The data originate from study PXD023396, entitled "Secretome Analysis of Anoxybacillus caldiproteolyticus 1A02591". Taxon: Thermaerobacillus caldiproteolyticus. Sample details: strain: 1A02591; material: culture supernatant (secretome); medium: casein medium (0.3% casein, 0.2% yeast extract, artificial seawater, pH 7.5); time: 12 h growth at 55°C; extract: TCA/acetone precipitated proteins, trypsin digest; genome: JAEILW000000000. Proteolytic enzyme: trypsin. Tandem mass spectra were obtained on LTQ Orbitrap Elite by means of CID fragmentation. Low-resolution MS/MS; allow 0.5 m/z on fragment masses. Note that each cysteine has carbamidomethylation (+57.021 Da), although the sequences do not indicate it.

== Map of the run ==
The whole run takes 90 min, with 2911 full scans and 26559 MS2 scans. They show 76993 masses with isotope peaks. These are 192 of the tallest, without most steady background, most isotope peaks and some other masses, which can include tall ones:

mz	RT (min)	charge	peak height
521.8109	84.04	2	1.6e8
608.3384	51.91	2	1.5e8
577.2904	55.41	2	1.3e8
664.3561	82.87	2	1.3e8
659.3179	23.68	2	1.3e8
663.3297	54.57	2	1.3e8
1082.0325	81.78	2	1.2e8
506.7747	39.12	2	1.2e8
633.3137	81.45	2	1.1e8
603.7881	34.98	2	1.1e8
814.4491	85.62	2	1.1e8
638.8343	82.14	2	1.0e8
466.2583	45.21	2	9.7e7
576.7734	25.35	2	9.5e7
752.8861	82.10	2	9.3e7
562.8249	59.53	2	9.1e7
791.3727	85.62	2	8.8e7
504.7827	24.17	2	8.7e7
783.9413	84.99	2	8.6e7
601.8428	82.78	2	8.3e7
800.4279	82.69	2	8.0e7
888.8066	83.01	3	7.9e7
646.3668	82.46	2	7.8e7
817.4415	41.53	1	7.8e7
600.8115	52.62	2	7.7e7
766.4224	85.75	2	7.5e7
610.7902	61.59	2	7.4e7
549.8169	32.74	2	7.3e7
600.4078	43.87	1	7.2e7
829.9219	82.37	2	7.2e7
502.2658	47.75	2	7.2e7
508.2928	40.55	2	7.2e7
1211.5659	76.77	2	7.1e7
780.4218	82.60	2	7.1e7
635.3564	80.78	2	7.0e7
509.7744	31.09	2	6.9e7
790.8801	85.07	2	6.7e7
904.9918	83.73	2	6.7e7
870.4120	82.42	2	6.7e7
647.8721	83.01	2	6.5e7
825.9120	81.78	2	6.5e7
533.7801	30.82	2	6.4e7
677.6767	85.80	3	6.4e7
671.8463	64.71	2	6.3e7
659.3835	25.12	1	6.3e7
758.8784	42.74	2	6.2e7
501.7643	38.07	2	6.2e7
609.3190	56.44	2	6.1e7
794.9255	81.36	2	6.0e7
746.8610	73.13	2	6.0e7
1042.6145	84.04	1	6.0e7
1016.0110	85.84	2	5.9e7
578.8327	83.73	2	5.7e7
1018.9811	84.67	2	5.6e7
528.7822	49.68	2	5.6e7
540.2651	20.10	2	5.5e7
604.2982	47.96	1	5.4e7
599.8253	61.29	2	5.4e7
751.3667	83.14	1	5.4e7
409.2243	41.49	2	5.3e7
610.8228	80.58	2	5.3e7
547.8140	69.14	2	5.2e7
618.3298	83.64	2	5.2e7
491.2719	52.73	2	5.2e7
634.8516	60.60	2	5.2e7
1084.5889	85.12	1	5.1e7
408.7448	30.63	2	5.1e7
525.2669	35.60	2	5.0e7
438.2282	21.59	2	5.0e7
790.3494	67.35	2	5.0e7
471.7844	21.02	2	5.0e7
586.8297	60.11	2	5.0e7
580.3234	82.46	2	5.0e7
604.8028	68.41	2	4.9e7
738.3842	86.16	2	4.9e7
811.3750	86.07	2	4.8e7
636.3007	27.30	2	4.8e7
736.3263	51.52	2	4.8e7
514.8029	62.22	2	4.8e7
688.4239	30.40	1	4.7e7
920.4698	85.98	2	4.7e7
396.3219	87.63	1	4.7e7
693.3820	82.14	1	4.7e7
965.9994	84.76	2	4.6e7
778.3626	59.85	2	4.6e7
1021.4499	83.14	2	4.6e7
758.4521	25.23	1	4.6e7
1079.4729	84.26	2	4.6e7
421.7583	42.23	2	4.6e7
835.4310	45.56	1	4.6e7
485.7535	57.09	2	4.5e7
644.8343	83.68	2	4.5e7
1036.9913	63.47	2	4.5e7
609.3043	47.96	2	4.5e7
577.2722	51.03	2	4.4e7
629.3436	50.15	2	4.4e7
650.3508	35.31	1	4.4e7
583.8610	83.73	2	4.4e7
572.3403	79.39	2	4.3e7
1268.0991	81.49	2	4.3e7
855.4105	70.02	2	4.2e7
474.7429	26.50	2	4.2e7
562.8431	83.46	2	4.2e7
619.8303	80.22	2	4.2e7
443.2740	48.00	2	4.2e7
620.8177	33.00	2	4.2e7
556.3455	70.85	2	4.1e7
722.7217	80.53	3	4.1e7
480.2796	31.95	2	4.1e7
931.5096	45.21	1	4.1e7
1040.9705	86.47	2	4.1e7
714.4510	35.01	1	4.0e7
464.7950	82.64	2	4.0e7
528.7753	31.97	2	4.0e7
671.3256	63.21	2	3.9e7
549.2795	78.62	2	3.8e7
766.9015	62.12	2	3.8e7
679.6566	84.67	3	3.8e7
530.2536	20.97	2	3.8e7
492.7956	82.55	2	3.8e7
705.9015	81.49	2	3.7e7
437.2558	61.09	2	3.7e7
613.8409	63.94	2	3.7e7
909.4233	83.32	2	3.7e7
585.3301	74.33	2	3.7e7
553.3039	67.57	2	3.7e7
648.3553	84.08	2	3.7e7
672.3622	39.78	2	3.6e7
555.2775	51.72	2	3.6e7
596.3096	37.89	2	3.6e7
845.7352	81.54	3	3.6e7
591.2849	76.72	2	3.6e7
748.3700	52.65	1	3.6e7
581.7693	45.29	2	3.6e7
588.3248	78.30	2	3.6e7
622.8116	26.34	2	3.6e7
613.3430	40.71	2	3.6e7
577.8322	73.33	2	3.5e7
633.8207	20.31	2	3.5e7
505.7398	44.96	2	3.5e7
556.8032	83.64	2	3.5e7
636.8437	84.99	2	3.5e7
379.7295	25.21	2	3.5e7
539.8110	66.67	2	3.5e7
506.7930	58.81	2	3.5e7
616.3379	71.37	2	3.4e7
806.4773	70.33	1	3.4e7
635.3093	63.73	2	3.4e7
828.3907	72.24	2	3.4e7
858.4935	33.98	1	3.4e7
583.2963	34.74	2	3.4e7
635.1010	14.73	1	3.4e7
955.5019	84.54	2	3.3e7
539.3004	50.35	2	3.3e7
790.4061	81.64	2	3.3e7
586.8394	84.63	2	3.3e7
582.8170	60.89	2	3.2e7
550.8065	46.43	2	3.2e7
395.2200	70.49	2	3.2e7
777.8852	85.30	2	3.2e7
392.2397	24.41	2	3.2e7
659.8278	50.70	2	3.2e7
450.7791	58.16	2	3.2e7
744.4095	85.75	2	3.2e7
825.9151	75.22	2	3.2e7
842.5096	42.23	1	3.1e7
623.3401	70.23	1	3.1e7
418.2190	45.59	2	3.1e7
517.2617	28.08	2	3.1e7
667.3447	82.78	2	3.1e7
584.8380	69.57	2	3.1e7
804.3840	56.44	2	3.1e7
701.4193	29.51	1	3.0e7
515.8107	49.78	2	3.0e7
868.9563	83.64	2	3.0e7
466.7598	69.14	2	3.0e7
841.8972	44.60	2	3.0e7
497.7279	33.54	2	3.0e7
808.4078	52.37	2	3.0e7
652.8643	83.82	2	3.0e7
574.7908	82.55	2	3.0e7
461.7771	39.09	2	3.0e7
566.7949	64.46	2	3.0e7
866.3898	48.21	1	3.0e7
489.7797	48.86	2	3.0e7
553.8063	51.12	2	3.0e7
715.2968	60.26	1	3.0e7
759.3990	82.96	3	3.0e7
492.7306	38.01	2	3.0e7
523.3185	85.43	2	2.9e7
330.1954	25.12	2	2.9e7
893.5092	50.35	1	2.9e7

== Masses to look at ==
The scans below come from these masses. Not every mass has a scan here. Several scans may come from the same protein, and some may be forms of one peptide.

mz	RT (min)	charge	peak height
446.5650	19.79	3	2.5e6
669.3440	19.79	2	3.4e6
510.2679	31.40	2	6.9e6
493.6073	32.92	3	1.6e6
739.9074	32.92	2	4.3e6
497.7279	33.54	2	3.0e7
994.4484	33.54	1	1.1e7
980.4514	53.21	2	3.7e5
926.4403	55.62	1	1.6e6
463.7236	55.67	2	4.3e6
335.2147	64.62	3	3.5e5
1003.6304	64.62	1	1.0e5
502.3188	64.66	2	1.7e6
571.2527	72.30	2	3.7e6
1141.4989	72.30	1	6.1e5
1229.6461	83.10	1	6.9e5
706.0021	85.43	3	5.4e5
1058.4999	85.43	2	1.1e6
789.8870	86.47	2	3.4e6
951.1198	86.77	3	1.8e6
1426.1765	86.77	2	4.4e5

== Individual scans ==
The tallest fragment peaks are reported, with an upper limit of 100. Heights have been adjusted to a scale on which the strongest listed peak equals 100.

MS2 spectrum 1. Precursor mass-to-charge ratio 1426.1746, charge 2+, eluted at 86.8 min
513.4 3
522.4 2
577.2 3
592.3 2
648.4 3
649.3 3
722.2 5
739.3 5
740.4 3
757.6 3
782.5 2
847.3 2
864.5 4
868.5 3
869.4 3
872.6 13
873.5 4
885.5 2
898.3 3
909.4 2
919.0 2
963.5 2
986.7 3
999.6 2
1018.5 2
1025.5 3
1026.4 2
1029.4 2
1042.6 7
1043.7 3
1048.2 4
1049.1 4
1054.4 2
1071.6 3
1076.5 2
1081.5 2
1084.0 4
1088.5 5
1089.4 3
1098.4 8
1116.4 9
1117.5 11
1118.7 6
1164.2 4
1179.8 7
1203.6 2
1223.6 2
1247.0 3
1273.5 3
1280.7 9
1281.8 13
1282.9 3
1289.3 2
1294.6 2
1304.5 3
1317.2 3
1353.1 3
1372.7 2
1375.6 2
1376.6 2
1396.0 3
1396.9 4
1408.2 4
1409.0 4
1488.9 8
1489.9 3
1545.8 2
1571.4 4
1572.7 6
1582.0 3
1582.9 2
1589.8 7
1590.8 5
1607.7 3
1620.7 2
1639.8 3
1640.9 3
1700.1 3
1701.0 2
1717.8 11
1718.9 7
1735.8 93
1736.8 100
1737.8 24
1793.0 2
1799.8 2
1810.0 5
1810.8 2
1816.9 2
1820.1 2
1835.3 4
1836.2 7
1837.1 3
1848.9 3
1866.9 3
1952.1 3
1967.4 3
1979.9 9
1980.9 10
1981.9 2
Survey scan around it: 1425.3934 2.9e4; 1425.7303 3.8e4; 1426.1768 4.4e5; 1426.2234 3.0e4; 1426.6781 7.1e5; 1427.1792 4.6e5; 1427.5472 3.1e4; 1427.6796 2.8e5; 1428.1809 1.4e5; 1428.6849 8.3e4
Candidate: SMSGYCAPYVPGWDTHGLPIETALTK
Confidence: 0.99
Peak identities: b7-H2O 739.3, b7-H2O isotope 740.4, y8 872.6, y8 isotope 873.5, y10-NH3 1025.5, y10 1042.6, y10 isotope 1043.7, a10 1088.5, b10-H2O 1098.4, b10 1116.4, y11 1179.8, y12 1280.7, y16-H2O 1717.8, y16 1735.8, y16 isotope 1736.8, y17-H2O 1816.9, b17-H2O 1848.9, b17 1866.9, b18 1979.9, b18 isotope 1980.9

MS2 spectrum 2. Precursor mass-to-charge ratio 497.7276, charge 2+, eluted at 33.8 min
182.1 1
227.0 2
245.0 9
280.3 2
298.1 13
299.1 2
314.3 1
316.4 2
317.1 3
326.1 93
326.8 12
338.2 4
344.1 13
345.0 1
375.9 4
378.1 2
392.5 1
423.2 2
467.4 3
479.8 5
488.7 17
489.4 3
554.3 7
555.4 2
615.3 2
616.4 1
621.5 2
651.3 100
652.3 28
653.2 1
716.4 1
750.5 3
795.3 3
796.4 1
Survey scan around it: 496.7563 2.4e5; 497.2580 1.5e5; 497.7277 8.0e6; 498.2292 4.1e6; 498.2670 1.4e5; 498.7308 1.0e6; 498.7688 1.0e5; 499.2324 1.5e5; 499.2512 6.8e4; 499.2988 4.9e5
Candidate: EDVPSERY
Confidence: 0.99
Peak identities: y1 182.1, b2-H2O 227.0, b2 245.0, b3-H2O or y5^2+ 326.1, y2 338.2, b3 344.1, y6^2+ 375.9, b4-H2O 423.2, p-H2O^2+ 488.7, y4 554.3, y4 isotope 555.4, y5 651.3, y5 isotope 652.3, y6 750.5, b7-H2O 795.3

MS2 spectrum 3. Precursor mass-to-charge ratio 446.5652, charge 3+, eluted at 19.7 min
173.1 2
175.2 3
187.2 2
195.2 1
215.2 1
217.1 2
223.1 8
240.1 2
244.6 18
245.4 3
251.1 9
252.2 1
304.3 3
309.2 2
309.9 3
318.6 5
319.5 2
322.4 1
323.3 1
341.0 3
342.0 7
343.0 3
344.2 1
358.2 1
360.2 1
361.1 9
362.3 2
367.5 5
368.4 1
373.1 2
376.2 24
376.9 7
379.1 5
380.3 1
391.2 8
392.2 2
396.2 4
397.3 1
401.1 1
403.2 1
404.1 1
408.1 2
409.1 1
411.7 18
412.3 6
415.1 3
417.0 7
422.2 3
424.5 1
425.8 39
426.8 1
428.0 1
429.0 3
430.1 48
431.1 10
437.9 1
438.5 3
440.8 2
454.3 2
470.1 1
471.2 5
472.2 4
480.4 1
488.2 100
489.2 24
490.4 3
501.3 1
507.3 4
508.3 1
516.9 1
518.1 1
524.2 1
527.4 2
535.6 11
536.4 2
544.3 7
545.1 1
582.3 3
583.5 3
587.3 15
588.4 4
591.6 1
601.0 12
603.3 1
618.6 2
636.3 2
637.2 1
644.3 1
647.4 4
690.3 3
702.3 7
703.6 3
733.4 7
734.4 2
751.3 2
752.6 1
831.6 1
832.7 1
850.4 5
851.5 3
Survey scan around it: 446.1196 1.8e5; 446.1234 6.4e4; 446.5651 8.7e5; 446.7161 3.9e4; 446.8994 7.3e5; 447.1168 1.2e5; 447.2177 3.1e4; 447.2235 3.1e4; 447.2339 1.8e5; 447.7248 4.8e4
Candidate: HIQKEDVPSER
Confidence: 0.99
Peak identities: y4^2+ 244.6, b2 251.1, b5^2+ 318.6, b3-H2O 361.1, b3-H2O isotope 362.3, b6^2+ 376.2, b3 379.1, b3 isotope 380.3, y3 391.2, y3 isotope 392.2, b7^2+ 425.8, y4 488.2, y4 isotope 489.2, b4 507.3, b4 isotope 508.3, y9-NH3^2+ or y9-H2O^2+ 535.6, y9^2+ 544.3, b10^2+ 582.3, y5 587.3, y5 isotope 588.4, y10^2+ 601.0, y6 702.3, b6 751.3, b7 850.4, b7 isotope 851.5

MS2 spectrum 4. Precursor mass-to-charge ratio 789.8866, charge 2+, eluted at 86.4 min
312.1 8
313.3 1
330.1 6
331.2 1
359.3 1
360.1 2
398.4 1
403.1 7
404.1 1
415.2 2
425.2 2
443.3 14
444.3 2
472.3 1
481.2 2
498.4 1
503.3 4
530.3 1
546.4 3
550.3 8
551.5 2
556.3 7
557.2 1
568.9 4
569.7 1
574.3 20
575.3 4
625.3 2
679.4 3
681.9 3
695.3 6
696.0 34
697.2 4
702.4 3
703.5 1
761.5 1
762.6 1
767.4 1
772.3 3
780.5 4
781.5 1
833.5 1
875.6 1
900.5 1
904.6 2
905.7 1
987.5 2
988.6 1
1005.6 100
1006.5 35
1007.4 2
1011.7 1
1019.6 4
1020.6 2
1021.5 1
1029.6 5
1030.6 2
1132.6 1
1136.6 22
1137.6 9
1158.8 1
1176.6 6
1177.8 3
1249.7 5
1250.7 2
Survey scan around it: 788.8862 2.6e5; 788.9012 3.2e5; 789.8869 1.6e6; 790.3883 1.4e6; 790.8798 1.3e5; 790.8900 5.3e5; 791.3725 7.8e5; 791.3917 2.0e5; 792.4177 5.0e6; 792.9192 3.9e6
Candidate: DTLLMPQTEFPMR
Confidence: 0.99
Peak identities: b3-H2O 312.1, b3 330.1, y3 403.1, y3 isotope 404.1, b4-H2O 425.2, b4 443.3, b4 isotope 444.3, y8^2+ 503.3, a5 546.4, y4 550.3, y4 isotope 551.5, b5-H2O 556.3, b5-H2O isotope 557.2, y9^2+ 568.9, b5 574.3, b5 isotope 575.3, y5 679.4, y11^2+ 681.9, y6 780.5, y8 1005.6, y8 isotope 1006.5, b9 1029.6, b9 isotope 1030.6, y9 1136.6, y9 isotope 1137.6, b10 1176.6, y10 1249.7, y10 isotope 1250.7

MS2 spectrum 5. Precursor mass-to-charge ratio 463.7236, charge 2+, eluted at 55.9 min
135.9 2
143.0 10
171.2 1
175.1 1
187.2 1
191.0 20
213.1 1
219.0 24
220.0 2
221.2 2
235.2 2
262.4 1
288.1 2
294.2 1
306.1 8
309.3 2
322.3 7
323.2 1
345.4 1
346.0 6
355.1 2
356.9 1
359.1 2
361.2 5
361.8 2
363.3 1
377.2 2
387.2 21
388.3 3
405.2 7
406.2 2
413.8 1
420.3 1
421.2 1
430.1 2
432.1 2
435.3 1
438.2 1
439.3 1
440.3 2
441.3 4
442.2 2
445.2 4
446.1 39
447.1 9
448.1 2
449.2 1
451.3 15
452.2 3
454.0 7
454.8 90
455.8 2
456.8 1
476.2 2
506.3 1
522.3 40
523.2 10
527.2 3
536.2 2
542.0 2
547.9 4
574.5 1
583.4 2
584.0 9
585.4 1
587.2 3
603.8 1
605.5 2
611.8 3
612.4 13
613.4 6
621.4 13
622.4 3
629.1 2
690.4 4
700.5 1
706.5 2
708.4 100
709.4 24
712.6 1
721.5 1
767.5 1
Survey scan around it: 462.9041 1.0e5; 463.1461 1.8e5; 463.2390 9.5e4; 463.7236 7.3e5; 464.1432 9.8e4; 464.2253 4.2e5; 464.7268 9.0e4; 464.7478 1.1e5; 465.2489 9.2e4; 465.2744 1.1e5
Candidate: SMSVAEFR
Confidence: 0.99
Peak identities: a2 191.0, b2 219.0, b3-H2O 288.1, b3 306.1, y2 322.3, b4-H2O 387.2, b4-H2O isotope 388.3, b4 405.2, b4 isotope 406.2, y3 451.3, y3 isotope 452.2, p-H2O^2+ 454.8, b5 476.2, y4 522.3, y4 isotope 523.2, b6-H2O 587.2, y5 621.4, y5 isotope 622.4, y6-H2O 690.4, y6 708.4, y6 isotope 709.4

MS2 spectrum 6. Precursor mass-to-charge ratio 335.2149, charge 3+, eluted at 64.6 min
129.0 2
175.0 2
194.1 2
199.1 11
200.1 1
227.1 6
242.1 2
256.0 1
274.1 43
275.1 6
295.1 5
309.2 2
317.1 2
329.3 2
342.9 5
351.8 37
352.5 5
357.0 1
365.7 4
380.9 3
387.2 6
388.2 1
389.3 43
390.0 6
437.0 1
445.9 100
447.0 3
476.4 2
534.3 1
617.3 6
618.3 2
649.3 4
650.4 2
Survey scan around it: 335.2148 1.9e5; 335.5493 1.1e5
Candidate: ILKDFIVR
Confidence: 0.99
Peak identities: a2 199.1, y2 274.1, p-H2O^3+ 329.3, b6^2+ 365.7, y3 387.2, y3 isotope 388.2, y6^2+ 389.3, y7^2+ 445.9, y4 534.3, b5 617.3, b5 isotope 618.3, y5 649.3, y5 isotope 650.4

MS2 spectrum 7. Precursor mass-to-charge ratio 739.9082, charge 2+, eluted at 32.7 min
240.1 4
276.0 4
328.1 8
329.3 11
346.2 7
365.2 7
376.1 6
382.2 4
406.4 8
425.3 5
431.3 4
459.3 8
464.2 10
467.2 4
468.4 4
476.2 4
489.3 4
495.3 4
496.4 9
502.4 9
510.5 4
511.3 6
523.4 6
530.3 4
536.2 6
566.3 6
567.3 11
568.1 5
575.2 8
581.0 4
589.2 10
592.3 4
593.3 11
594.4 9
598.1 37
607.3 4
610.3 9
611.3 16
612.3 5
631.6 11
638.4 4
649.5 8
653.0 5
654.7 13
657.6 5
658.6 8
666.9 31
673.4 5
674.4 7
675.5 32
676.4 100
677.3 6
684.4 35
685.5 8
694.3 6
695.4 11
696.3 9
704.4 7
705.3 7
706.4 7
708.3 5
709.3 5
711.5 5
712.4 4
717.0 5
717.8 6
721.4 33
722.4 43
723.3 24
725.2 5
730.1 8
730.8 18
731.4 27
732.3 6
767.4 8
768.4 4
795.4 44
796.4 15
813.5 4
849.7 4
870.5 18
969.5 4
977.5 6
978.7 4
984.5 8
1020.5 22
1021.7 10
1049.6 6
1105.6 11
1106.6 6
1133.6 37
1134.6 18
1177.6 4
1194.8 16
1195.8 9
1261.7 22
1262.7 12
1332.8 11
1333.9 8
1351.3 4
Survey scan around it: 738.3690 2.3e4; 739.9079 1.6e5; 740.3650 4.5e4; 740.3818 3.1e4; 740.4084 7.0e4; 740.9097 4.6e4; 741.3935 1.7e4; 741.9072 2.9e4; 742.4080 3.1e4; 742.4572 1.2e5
Candidate: GNLPQREPQIQAK
Confidence: 0.99
Peak identities: y3-NH3 329.3, y3 346.2, b4-NH3 365.2, b4 382.2, y4 459.3, b10^2+ 567.3, y10^2+ 598.1, b11^2+ 631.6, a6 638.4, y11^2+ 654.7, b12^2+ 666.9, y6 684.4, y6 isotope 685.5, y12^2+ 711.5, p-H2O^2+ 730.8, a7 767.4, b7 795.4, b7 isotope 796.4, y7 813.5, y8 969.5, b9 1020.5, a10 1105.6, b10 1133.6, b10 isotope 1134.6, y10 1194.8, y10 isotope 1195.8, b11 1261.7, b11 isotope 1262.7, b12 1332.8, b12 isotope 1333.9

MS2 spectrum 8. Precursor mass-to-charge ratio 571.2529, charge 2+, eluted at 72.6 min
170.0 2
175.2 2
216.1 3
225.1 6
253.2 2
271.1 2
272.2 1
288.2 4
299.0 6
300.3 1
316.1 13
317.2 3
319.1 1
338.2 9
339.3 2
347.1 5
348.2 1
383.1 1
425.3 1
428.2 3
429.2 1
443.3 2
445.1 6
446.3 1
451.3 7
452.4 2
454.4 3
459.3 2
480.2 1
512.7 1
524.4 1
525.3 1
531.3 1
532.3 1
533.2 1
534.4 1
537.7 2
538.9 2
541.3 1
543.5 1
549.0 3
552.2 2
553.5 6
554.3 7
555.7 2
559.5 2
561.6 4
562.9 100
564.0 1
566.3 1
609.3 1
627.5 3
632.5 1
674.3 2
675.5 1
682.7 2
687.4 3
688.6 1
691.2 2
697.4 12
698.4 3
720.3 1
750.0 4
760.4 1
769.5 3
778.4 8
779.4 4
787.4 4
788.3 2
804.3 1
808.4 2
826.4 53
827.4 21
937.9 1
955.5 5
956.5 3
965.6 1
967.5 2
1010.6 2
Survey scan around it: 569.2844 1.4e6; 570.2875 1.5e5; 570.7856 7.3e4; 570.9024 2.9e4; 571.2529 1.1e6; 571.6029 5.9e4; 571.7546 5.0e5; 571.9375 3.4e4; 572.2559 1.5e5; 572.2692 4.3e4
Candidate: WEEMDIYR
Confidence: 0.99
Peak identities: a2 288.2, b2 316.1, y2 338.2, b3 445.1, b3 isotope 446.3, y3 451.3, y3 isotope 452.4, b5 691.2, y5 697.4, y5 isotope 698.4, y6 826.4, y6 isotope 827.4, y7 955.5, y7 isotope 956.5

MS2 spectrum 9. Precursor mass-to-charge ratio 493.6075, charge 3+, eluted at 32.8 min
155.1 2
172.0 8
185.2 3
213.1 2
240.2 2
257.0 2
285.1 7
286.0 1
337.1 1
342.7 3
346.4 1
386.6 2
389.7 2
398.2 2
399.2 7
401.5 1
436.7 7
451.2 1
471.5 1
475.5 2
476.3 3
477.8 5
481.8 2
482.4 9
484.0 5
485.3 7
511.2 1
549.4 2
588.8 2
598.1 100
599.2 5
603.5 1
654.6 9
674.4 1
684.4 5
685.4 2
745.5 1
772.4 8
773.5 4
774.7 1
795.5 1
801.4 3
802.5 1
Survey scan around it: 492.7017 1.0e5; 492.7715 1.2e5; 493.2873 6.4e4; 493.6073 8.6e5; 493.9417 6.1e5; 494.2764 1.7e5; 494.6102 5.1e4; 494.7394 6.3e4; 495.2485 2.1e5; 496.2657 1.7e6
The same neutral mass as scan 7, in a different charge state and at about the same time. The peaks in common include scan 7's y6, y10^2+ and y11^2+.
Candidate: GNLPQREPQIQAK
Confidence: 0.99
Peak identities: b2 172.0, a3 257.0, b3 285.1, y6^2+ 342.7, y11^3+ 436.7, y8-H2O^2+ 476.3, a5 482.4, y8^2+ 485.3, y10^2+ 598.1, y11^2+ 654.6, y6 684.4, y6 isotope 685.4

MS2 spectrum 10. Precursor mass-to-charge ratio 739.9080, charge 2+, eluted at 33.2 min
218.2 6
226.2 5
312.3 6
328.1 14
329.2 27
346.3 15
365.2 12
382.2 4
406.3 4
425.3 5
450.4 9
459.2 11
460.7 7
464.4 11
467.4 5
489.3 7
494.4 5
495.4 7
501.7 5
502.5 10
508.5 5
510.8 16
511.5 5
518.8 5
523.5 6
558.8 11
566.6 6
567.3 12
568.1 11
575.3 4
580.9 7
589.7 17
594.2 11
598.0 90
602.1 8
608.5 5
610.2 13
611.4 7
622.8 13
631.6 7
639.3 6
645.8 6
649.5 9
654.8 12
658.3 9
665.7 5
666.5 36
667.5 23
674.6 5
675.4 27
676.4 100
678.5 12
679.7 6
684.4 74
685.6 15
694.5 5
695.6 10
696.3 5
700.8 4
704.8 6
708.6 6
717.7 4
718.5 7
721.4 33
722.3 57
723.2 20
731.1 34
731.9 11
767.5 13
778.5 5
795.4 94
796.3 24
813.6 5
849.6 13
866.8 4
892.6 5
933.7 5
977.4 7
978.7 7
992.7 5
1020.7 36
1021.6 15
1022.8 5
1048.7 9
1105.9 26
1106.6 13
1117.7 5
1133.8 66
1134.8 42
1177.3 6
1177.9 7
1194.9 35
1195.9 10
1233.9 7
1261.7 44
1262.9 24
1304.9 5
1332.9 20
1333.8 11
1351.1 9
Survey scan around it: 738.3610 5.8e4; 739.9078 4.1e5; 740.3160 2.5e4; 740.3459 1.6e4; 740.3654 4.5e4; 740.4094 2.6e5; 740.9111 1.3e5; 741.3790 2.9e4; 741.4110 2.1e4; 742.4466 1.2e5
Same precursor as scan 7. The peaks in common include scan 7's b12, y3, y4, y6, y7, y10, y10^2+ and y11^2+.
Candidate: GNLPQREPQIQAK
Confidence: 0.99
Peak identities: y2 218.2, y3 346.3, b4-NH3 365.2, b4 382.2, y4 459.2, y10^2+ 598.0, b6-NH3 649.5, y11^2+ 654.8, b6 666.5, y6 684.4, y6 isotope 685.6, p-H2O^2+ 731.1, a7 767.5, b7-NH3 778.5, b7 795.4, b7 isotope 796.3, y7 813.6, b8 892.6, a9 992.7, b9 1020.7, b9 isotope 1021.6, b10 1133.8, b10 isotope 1134.8, y10-NH3 1177.9, y10 1194.9, y10 isotope 1195.9, a11 1233.9, b11 1261.7, b11 isotope 1262.9, a12 1304.9, b12 1332.9, b12 isotope 1333.8

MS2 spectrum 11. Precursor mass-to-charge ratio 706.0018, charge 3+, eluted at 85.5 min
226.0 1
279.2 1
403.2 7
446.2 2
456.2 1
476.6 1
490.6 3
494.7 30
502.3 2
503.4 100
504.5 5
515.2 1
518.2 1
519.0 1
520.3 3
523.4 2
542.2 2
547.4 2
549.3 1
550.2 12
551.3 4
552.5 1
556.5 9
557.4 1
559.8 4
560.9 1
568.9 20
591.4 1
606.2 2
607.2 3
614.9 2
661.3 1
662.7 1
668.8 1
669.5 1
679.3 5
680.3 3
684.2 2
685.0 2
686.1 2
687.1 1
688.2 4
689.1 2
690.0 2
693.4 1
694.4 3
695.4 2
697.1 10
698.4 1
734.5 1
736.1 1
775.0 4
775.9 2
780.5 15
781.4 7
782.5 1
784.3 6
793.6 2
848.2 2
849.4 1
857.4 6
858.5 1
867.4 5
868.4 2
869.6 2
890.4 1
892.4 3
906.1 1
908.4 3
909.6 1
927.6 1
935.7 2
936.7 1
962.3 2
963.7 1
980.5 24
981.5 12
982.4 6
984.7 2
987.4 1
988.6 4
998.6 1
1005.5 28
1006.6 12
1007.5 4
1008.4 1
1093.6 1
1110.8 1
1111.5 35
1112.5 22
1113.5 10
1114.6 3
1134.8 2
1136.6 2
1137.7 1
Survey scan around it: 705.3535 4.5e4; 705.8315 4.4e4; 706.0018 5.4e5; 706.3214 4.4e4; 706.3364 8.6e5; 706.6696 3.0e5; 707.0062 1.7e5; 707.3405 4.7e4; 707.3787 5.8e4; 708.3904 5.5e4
Against scan 4, the neutral mass is about 537.22 Da heavier. Shared peaks include that scan's y3, y4, y5, y6, y8, y8^2+, y9 and y9^2+. Shifted by that mass: scan 4's b3 to 867.4 (b7 here), b4 to 980.5 (b8 here), b5 to 1111.5 (b9 here).
Candidate: MDYKDTLLMPQTEFPMR
Confidence: 0.99
Peak identities: y3 403.2, y8-H2O^2+ or y8-NH3^2+ 494.7, y8^2+ 503.4, b4-H2O 520.3, y4 550.2, y4 isotope 551.3, b9^2+ 556.5, y9-H2O^2+ 559.8, y9^2+ 568.9, y5 679.3, y5 isotope 680.3, b13-H2O^2+ 775.0, y6 780.5, y6 isotope 781.4, b14^2+ 857.4, b7 867.4, b7 isotope 868.4, y7 908.4, y15^2+ 935.7, b8 980.5, b8 isotope 981.5, y8 1005.5, y8 isotope 1006.6, b9 1111.5, b9 isotope 1112.5, y9 1136.6, y9 isotope 1137.7

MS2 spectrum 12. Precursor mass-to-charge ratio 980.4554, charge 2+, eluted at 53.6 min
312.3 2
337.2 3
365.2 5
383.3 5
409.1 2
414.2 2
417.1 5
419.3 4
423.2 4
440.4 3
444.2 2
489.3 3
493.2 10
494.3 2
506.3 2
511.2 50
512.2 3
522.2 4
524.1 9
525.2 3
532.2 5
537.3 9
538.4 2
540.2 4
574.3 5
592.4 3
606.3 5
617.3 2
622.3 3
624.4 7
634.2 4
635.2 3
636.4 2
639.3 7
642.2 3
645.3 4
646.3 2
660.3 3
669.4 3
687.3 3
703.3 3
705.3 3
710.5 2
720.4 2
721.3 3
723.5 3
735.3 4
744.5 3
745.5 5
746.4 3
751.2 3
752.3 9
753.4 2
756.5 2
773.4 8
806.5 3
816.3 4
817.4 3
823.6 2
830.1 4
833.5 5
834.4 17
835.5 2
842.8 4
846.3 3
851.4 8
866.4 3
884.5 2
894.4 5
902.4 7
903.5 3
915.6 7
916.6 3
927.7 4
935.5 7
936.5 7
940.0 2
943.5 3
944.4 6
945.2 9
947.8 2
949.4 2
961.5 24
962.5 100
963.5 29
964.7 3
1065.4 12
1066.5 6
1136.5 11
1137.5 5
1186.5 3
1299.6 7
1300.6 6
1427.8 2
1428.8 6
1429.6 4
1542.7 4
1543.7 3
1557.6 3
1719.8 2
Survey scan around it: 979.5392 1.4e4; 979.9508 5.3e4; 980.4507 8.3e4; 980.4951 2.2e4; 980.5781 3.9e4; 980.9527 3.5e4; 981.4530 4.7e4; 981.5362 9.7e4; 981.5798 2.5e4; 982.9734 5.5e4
Candidate: KLCEEYAYEQIDNQR as its M+1 isotope
Confidence: 0.90
Peak identities: y3 417.1, y8-H2O^2+ 524.1, y4 532.2, b5-H2O 642.2, y5 645.3, b5 660.3, y6 773.4, a7 866.4, b7 894.4, y7 902.4, y7 isotope 903.5, y8 1065.4, y8 isotope 1066.5, y9 1136.5, y9 isotope 1137.5, b9 1186.5, y10 1299.6, y10 isotope 1300.6, b12 1542.7, b12 isotope 1543.7, y12 1557.6

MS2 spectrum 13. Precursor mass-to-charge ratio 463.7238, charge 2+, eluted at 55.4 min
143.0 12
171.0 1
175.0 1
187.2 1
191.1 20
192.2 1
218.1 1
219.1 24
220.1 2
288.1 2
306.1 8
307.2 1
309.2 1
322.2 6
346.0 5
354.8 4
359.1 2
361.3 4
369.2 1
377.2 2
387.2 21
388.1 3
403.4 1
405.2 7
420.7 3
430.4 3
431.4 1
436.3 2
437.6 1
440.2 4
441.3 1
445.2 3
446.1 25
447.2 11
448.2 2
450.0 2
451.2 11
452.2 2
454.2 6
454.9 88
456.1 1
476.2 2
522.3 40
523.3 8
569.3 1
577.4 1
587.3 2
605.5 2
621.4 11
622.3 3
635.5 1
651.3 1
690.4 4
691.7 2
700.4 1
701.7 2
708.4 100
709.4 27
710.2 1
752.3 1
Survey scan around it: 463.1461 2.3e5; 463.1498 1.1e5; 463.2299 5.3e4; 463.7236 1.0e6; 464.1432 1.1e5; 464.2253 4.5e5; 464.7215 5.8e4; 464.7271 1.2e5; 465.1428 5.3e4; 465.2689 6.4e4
Same precursor as scan 5. The peaks in common include that scan's b2, b3, b4, y2, y3, y4, y5 and y6.
Candidate: SMSVAEFR
Confidence: 0.99
Peak identities: a2 191.1, b2 219.1, b3 306.1, y2 322.2, y6^2+ 354.8, b4-H2O 387.2, b4-H2O isotope 388.1, b4 405.2, y3 451.2, y3 isotope 452.2, p-H2O^2+ 454.9, y4 522.3, y4 isotope 523.3, b6-H2O 587.3, y5 621.4, y5 isotope 622.3, y6-H2O 690.4, y6 708.4, y6 isotope 709.4

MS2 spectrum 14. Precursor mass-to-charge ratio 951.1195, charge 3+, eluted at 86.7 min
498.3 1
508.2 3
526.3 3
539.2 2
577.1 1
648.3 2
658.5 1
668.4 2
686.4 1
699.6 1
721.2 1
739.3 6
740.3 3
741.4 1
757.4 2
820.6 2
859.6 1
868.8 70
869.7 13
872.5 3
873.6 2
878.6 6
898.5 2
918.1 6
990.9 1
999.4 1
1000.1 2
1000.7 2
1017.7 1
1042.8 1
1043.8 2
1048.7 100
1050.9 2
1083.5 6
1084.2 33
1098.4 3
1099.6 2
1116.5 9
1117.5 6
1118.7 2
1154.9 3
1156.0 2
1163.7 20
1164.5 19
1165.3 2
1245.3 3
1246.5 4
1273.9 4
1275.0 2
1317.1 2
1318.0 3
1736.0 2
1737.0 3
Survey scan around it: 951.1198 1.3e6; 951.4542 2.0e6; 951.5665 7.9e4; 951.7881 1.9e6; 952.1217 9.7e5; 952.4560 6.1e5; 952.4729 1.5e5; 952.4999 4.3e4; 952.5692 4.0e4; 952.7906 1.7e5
The same neutral mass as scan 1, in a different charge state and at about the same time. Recurring here: that scan's b10, y8 and y16.
Candidate: SMSGYCAPYVPGWDTHGLPIETALTK
Confidence: 0.90
Peak identities: b5-H2O 508.2, b5 526.3, b7-H2O 739.3, b7-H2O isotope 740.3, y16^2+ 868.8, y8 872.5, y8 isotope 873.6, y24^3+ 878.6, y17^2+ 918.1, y20^2+ 1083.5, b10-H2O 1098.4, b10-H2O isotope 1099.6, b10 1116.5, b10 isotope 1117.5, y21^2+ 1163.7, y22^2+ 1245.3, b23^2+ 1246.5, y23^2+ 1273.9, y16 1736.0

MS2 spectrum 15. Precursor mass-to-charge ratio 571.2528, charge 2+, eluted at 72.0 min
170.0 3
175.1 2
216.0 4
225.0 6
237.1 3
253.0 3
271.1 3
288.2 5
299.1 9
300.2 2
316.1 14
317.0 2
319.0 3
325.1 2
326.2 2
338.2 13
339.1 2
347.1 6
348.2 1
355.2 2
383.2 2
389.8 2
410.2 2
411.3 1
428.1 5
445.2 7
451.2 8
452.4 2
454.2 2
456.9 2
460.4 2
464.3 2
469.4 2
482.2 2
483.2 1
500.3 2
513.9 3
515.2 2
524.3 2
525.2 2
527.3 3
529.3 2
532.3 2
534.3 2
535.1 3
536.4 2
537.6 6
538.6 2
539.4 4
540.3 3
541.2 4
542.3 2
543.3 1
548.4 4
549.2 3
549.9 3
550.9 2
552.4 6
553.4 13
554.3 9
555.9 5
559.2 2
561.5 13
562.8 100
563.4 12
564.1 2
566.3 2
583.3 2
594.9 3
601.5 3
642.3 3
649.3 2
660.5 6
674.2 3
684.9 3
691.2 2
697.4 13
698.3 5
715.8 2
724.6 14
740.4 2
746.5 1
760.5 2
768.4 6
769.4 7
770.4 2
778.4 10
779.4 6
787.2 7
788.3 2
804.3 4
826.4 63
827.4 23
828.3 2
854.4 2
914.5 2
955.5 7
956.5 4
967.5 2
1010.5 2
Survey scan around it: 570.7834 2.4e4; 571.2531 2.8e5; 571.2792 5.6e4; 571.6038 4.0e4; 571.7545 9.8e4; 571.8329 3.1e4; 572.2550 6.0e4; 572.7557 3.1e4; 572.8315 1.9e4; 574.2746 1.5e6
Same precursor as scan 8. The peaks in common include that scan's b2, b3, b5, y2, y3, y5, y6 and y7.
Candidate: WEEMDIYR
Confidence: 0.99
Peak identities: a2 288.2, b2-NH3 299.1, b2 316.1, y2 338.2, b3 445.2, y3 451.2, y3 isotope 452.4, y4 566.3, b5 691.2, y5 697.4, y5 isotope 698.3, b6 804.3, y6 826.4, y6 isotope 827.4, y7 955.5, y7 isotope 956.5

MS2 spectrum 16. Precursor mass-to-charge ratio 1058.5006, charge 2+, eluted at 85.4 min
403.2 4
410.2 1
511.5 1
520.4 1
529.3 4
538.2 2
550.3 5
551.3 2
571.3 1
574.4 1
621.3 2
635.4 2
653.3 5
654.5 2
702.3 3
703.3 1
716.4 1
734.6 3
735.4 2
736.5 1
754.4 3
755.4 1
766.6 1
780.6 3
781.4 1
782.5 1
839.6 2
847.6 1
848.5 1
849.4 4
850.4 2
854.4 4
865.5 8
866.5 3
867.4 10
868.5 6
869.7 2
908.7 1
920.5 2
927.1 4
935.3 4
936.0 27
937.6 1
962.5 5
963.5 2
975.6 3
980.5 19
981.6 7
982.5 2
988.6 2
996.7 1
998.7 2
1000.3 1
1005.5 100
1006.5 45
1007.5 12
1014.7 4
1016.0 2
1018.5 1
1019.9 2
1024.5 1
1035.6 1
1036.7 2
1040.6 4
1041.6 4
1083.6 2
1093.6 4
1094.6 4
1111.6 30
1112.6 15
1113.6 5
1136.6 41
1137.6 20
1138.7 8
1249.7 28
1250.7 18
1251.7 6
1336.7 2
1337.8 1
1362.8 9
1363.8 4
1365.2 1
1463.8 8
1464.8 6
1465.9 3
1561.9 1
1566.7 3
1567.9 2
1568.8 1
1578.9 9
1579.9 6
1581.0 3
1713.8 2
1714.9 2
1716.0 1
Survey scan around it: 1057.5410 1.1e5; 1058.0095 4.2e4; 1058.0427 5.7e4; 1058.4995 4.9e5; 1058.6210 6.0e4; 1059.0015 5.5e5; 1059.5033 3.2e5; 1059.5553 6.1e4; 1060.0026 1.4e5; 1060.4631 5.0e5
Same neutral mass as scan 11, in a different charge state and at about the same time. Shared peaks include scan 11's b8, b9, y3, y4, y6, y8, y9 and y15^2+.
Candidate: MDYKDTLLMPQTEFPMR
Confidence: 0.99
Peak identities: y3 403.2, y4 550.3, y4 isotope 551.3, b5-H2O 635.4, b5 653.3, b5 isotope 654.5, b6 754.4, b6 isotope 755.4, y6 780.6, y6 isotope 781.4, b7-H2O 849.4, b7 867.4, b7 isotope 868.5, y15^2+ 936.0, b8 980.5, b8 isotope 981.6, y8 1005.5, y8 isotope 1006.5, b9-H2O 1093.6, b9 1111.6, b9 isotope 1112.6, y9 1136.6, y9 isotope 1137.6, y10 1249.7, y10 isotope 1250.7, y11 1362.8, y11 isotope 1363.8, y12 1463.8, y12 isotope 1464.8, b13 1566.7, b13 isotope 1567.9, y13 1578.9, y13 isotope 1579.9, b14 1713.8, b14 isotope 1714.9

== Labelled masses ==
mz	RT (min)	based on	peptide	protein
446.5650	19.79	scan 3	HIQKEDVPSER	CSN1S1 of Bos taurus, a contaminant
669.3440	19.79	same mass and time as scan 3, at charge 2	HIQKEDVPSER	CSN1S1 of Bos taurus, a contaminant
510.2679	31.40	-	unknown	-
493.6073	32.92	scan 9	GNLPQREPQIQAK	ileS
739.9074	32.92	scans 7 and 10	GNLPQREPQIQAK	ileS
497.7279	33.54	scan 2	EDVPSERY	CSN1S1 of Bos taurus, a contaminant
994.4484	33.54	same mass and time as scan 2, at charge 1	EDVPSERY	CSN1S1 of Bos taurus, a contaminant
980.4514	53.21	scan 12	KLCEEYAYEQIDNQR as its M+1 isotope	ileS
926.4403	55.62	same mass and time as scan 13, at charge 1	SMSVAEFR	ileS
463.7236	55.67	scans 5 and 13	SMSVAEFR	ileS
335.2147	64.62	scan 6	ILKDFIVR	ileS
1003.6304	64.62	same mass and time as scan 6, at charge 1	ILKDFIVR	ileS
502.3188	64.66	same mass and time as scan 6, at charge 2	ILKDFIVR	ileS
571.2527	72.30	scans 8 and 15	WEEMDIYR	ileS
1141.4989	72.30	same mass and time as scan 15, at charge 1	WEEMDIYR	ileS
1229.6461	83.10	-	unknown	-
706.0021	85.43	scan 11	MDYKDTLLMPQTEFPMR	ileS
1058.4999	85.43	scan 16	MDYKDTLLMPQTEFPMR	ileS
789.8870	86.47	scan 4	DTLLMPQTEFPMR	ileS
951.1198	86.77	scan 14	SMSGYCAPYVPGWDTHGLPIETALTK	ileS
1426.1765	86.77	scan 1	SMSGYCAPYVPGWDTHGLPIETALTK	ileS

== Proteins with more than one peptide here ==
- Scans 1, 4, 5, 6, 7, 8, 9, 10, 11, 12, 13, 14, 15 and 16: 8 peptides of Isoleucine--tRNA ligase (ileS, A0A7V9Z528, Thermaerobacillus caldiproteolyticus). These scans cover residues 1-38, 72-79, 82-107 and 115-137 of its 924 residues.
- Scans 2 and 3: 2 peptides of Alpha-S1-casein (CSN1S1, P02662, Bos taurus), a common contaminant. These scans cover residues 95-106 of its 214 residues.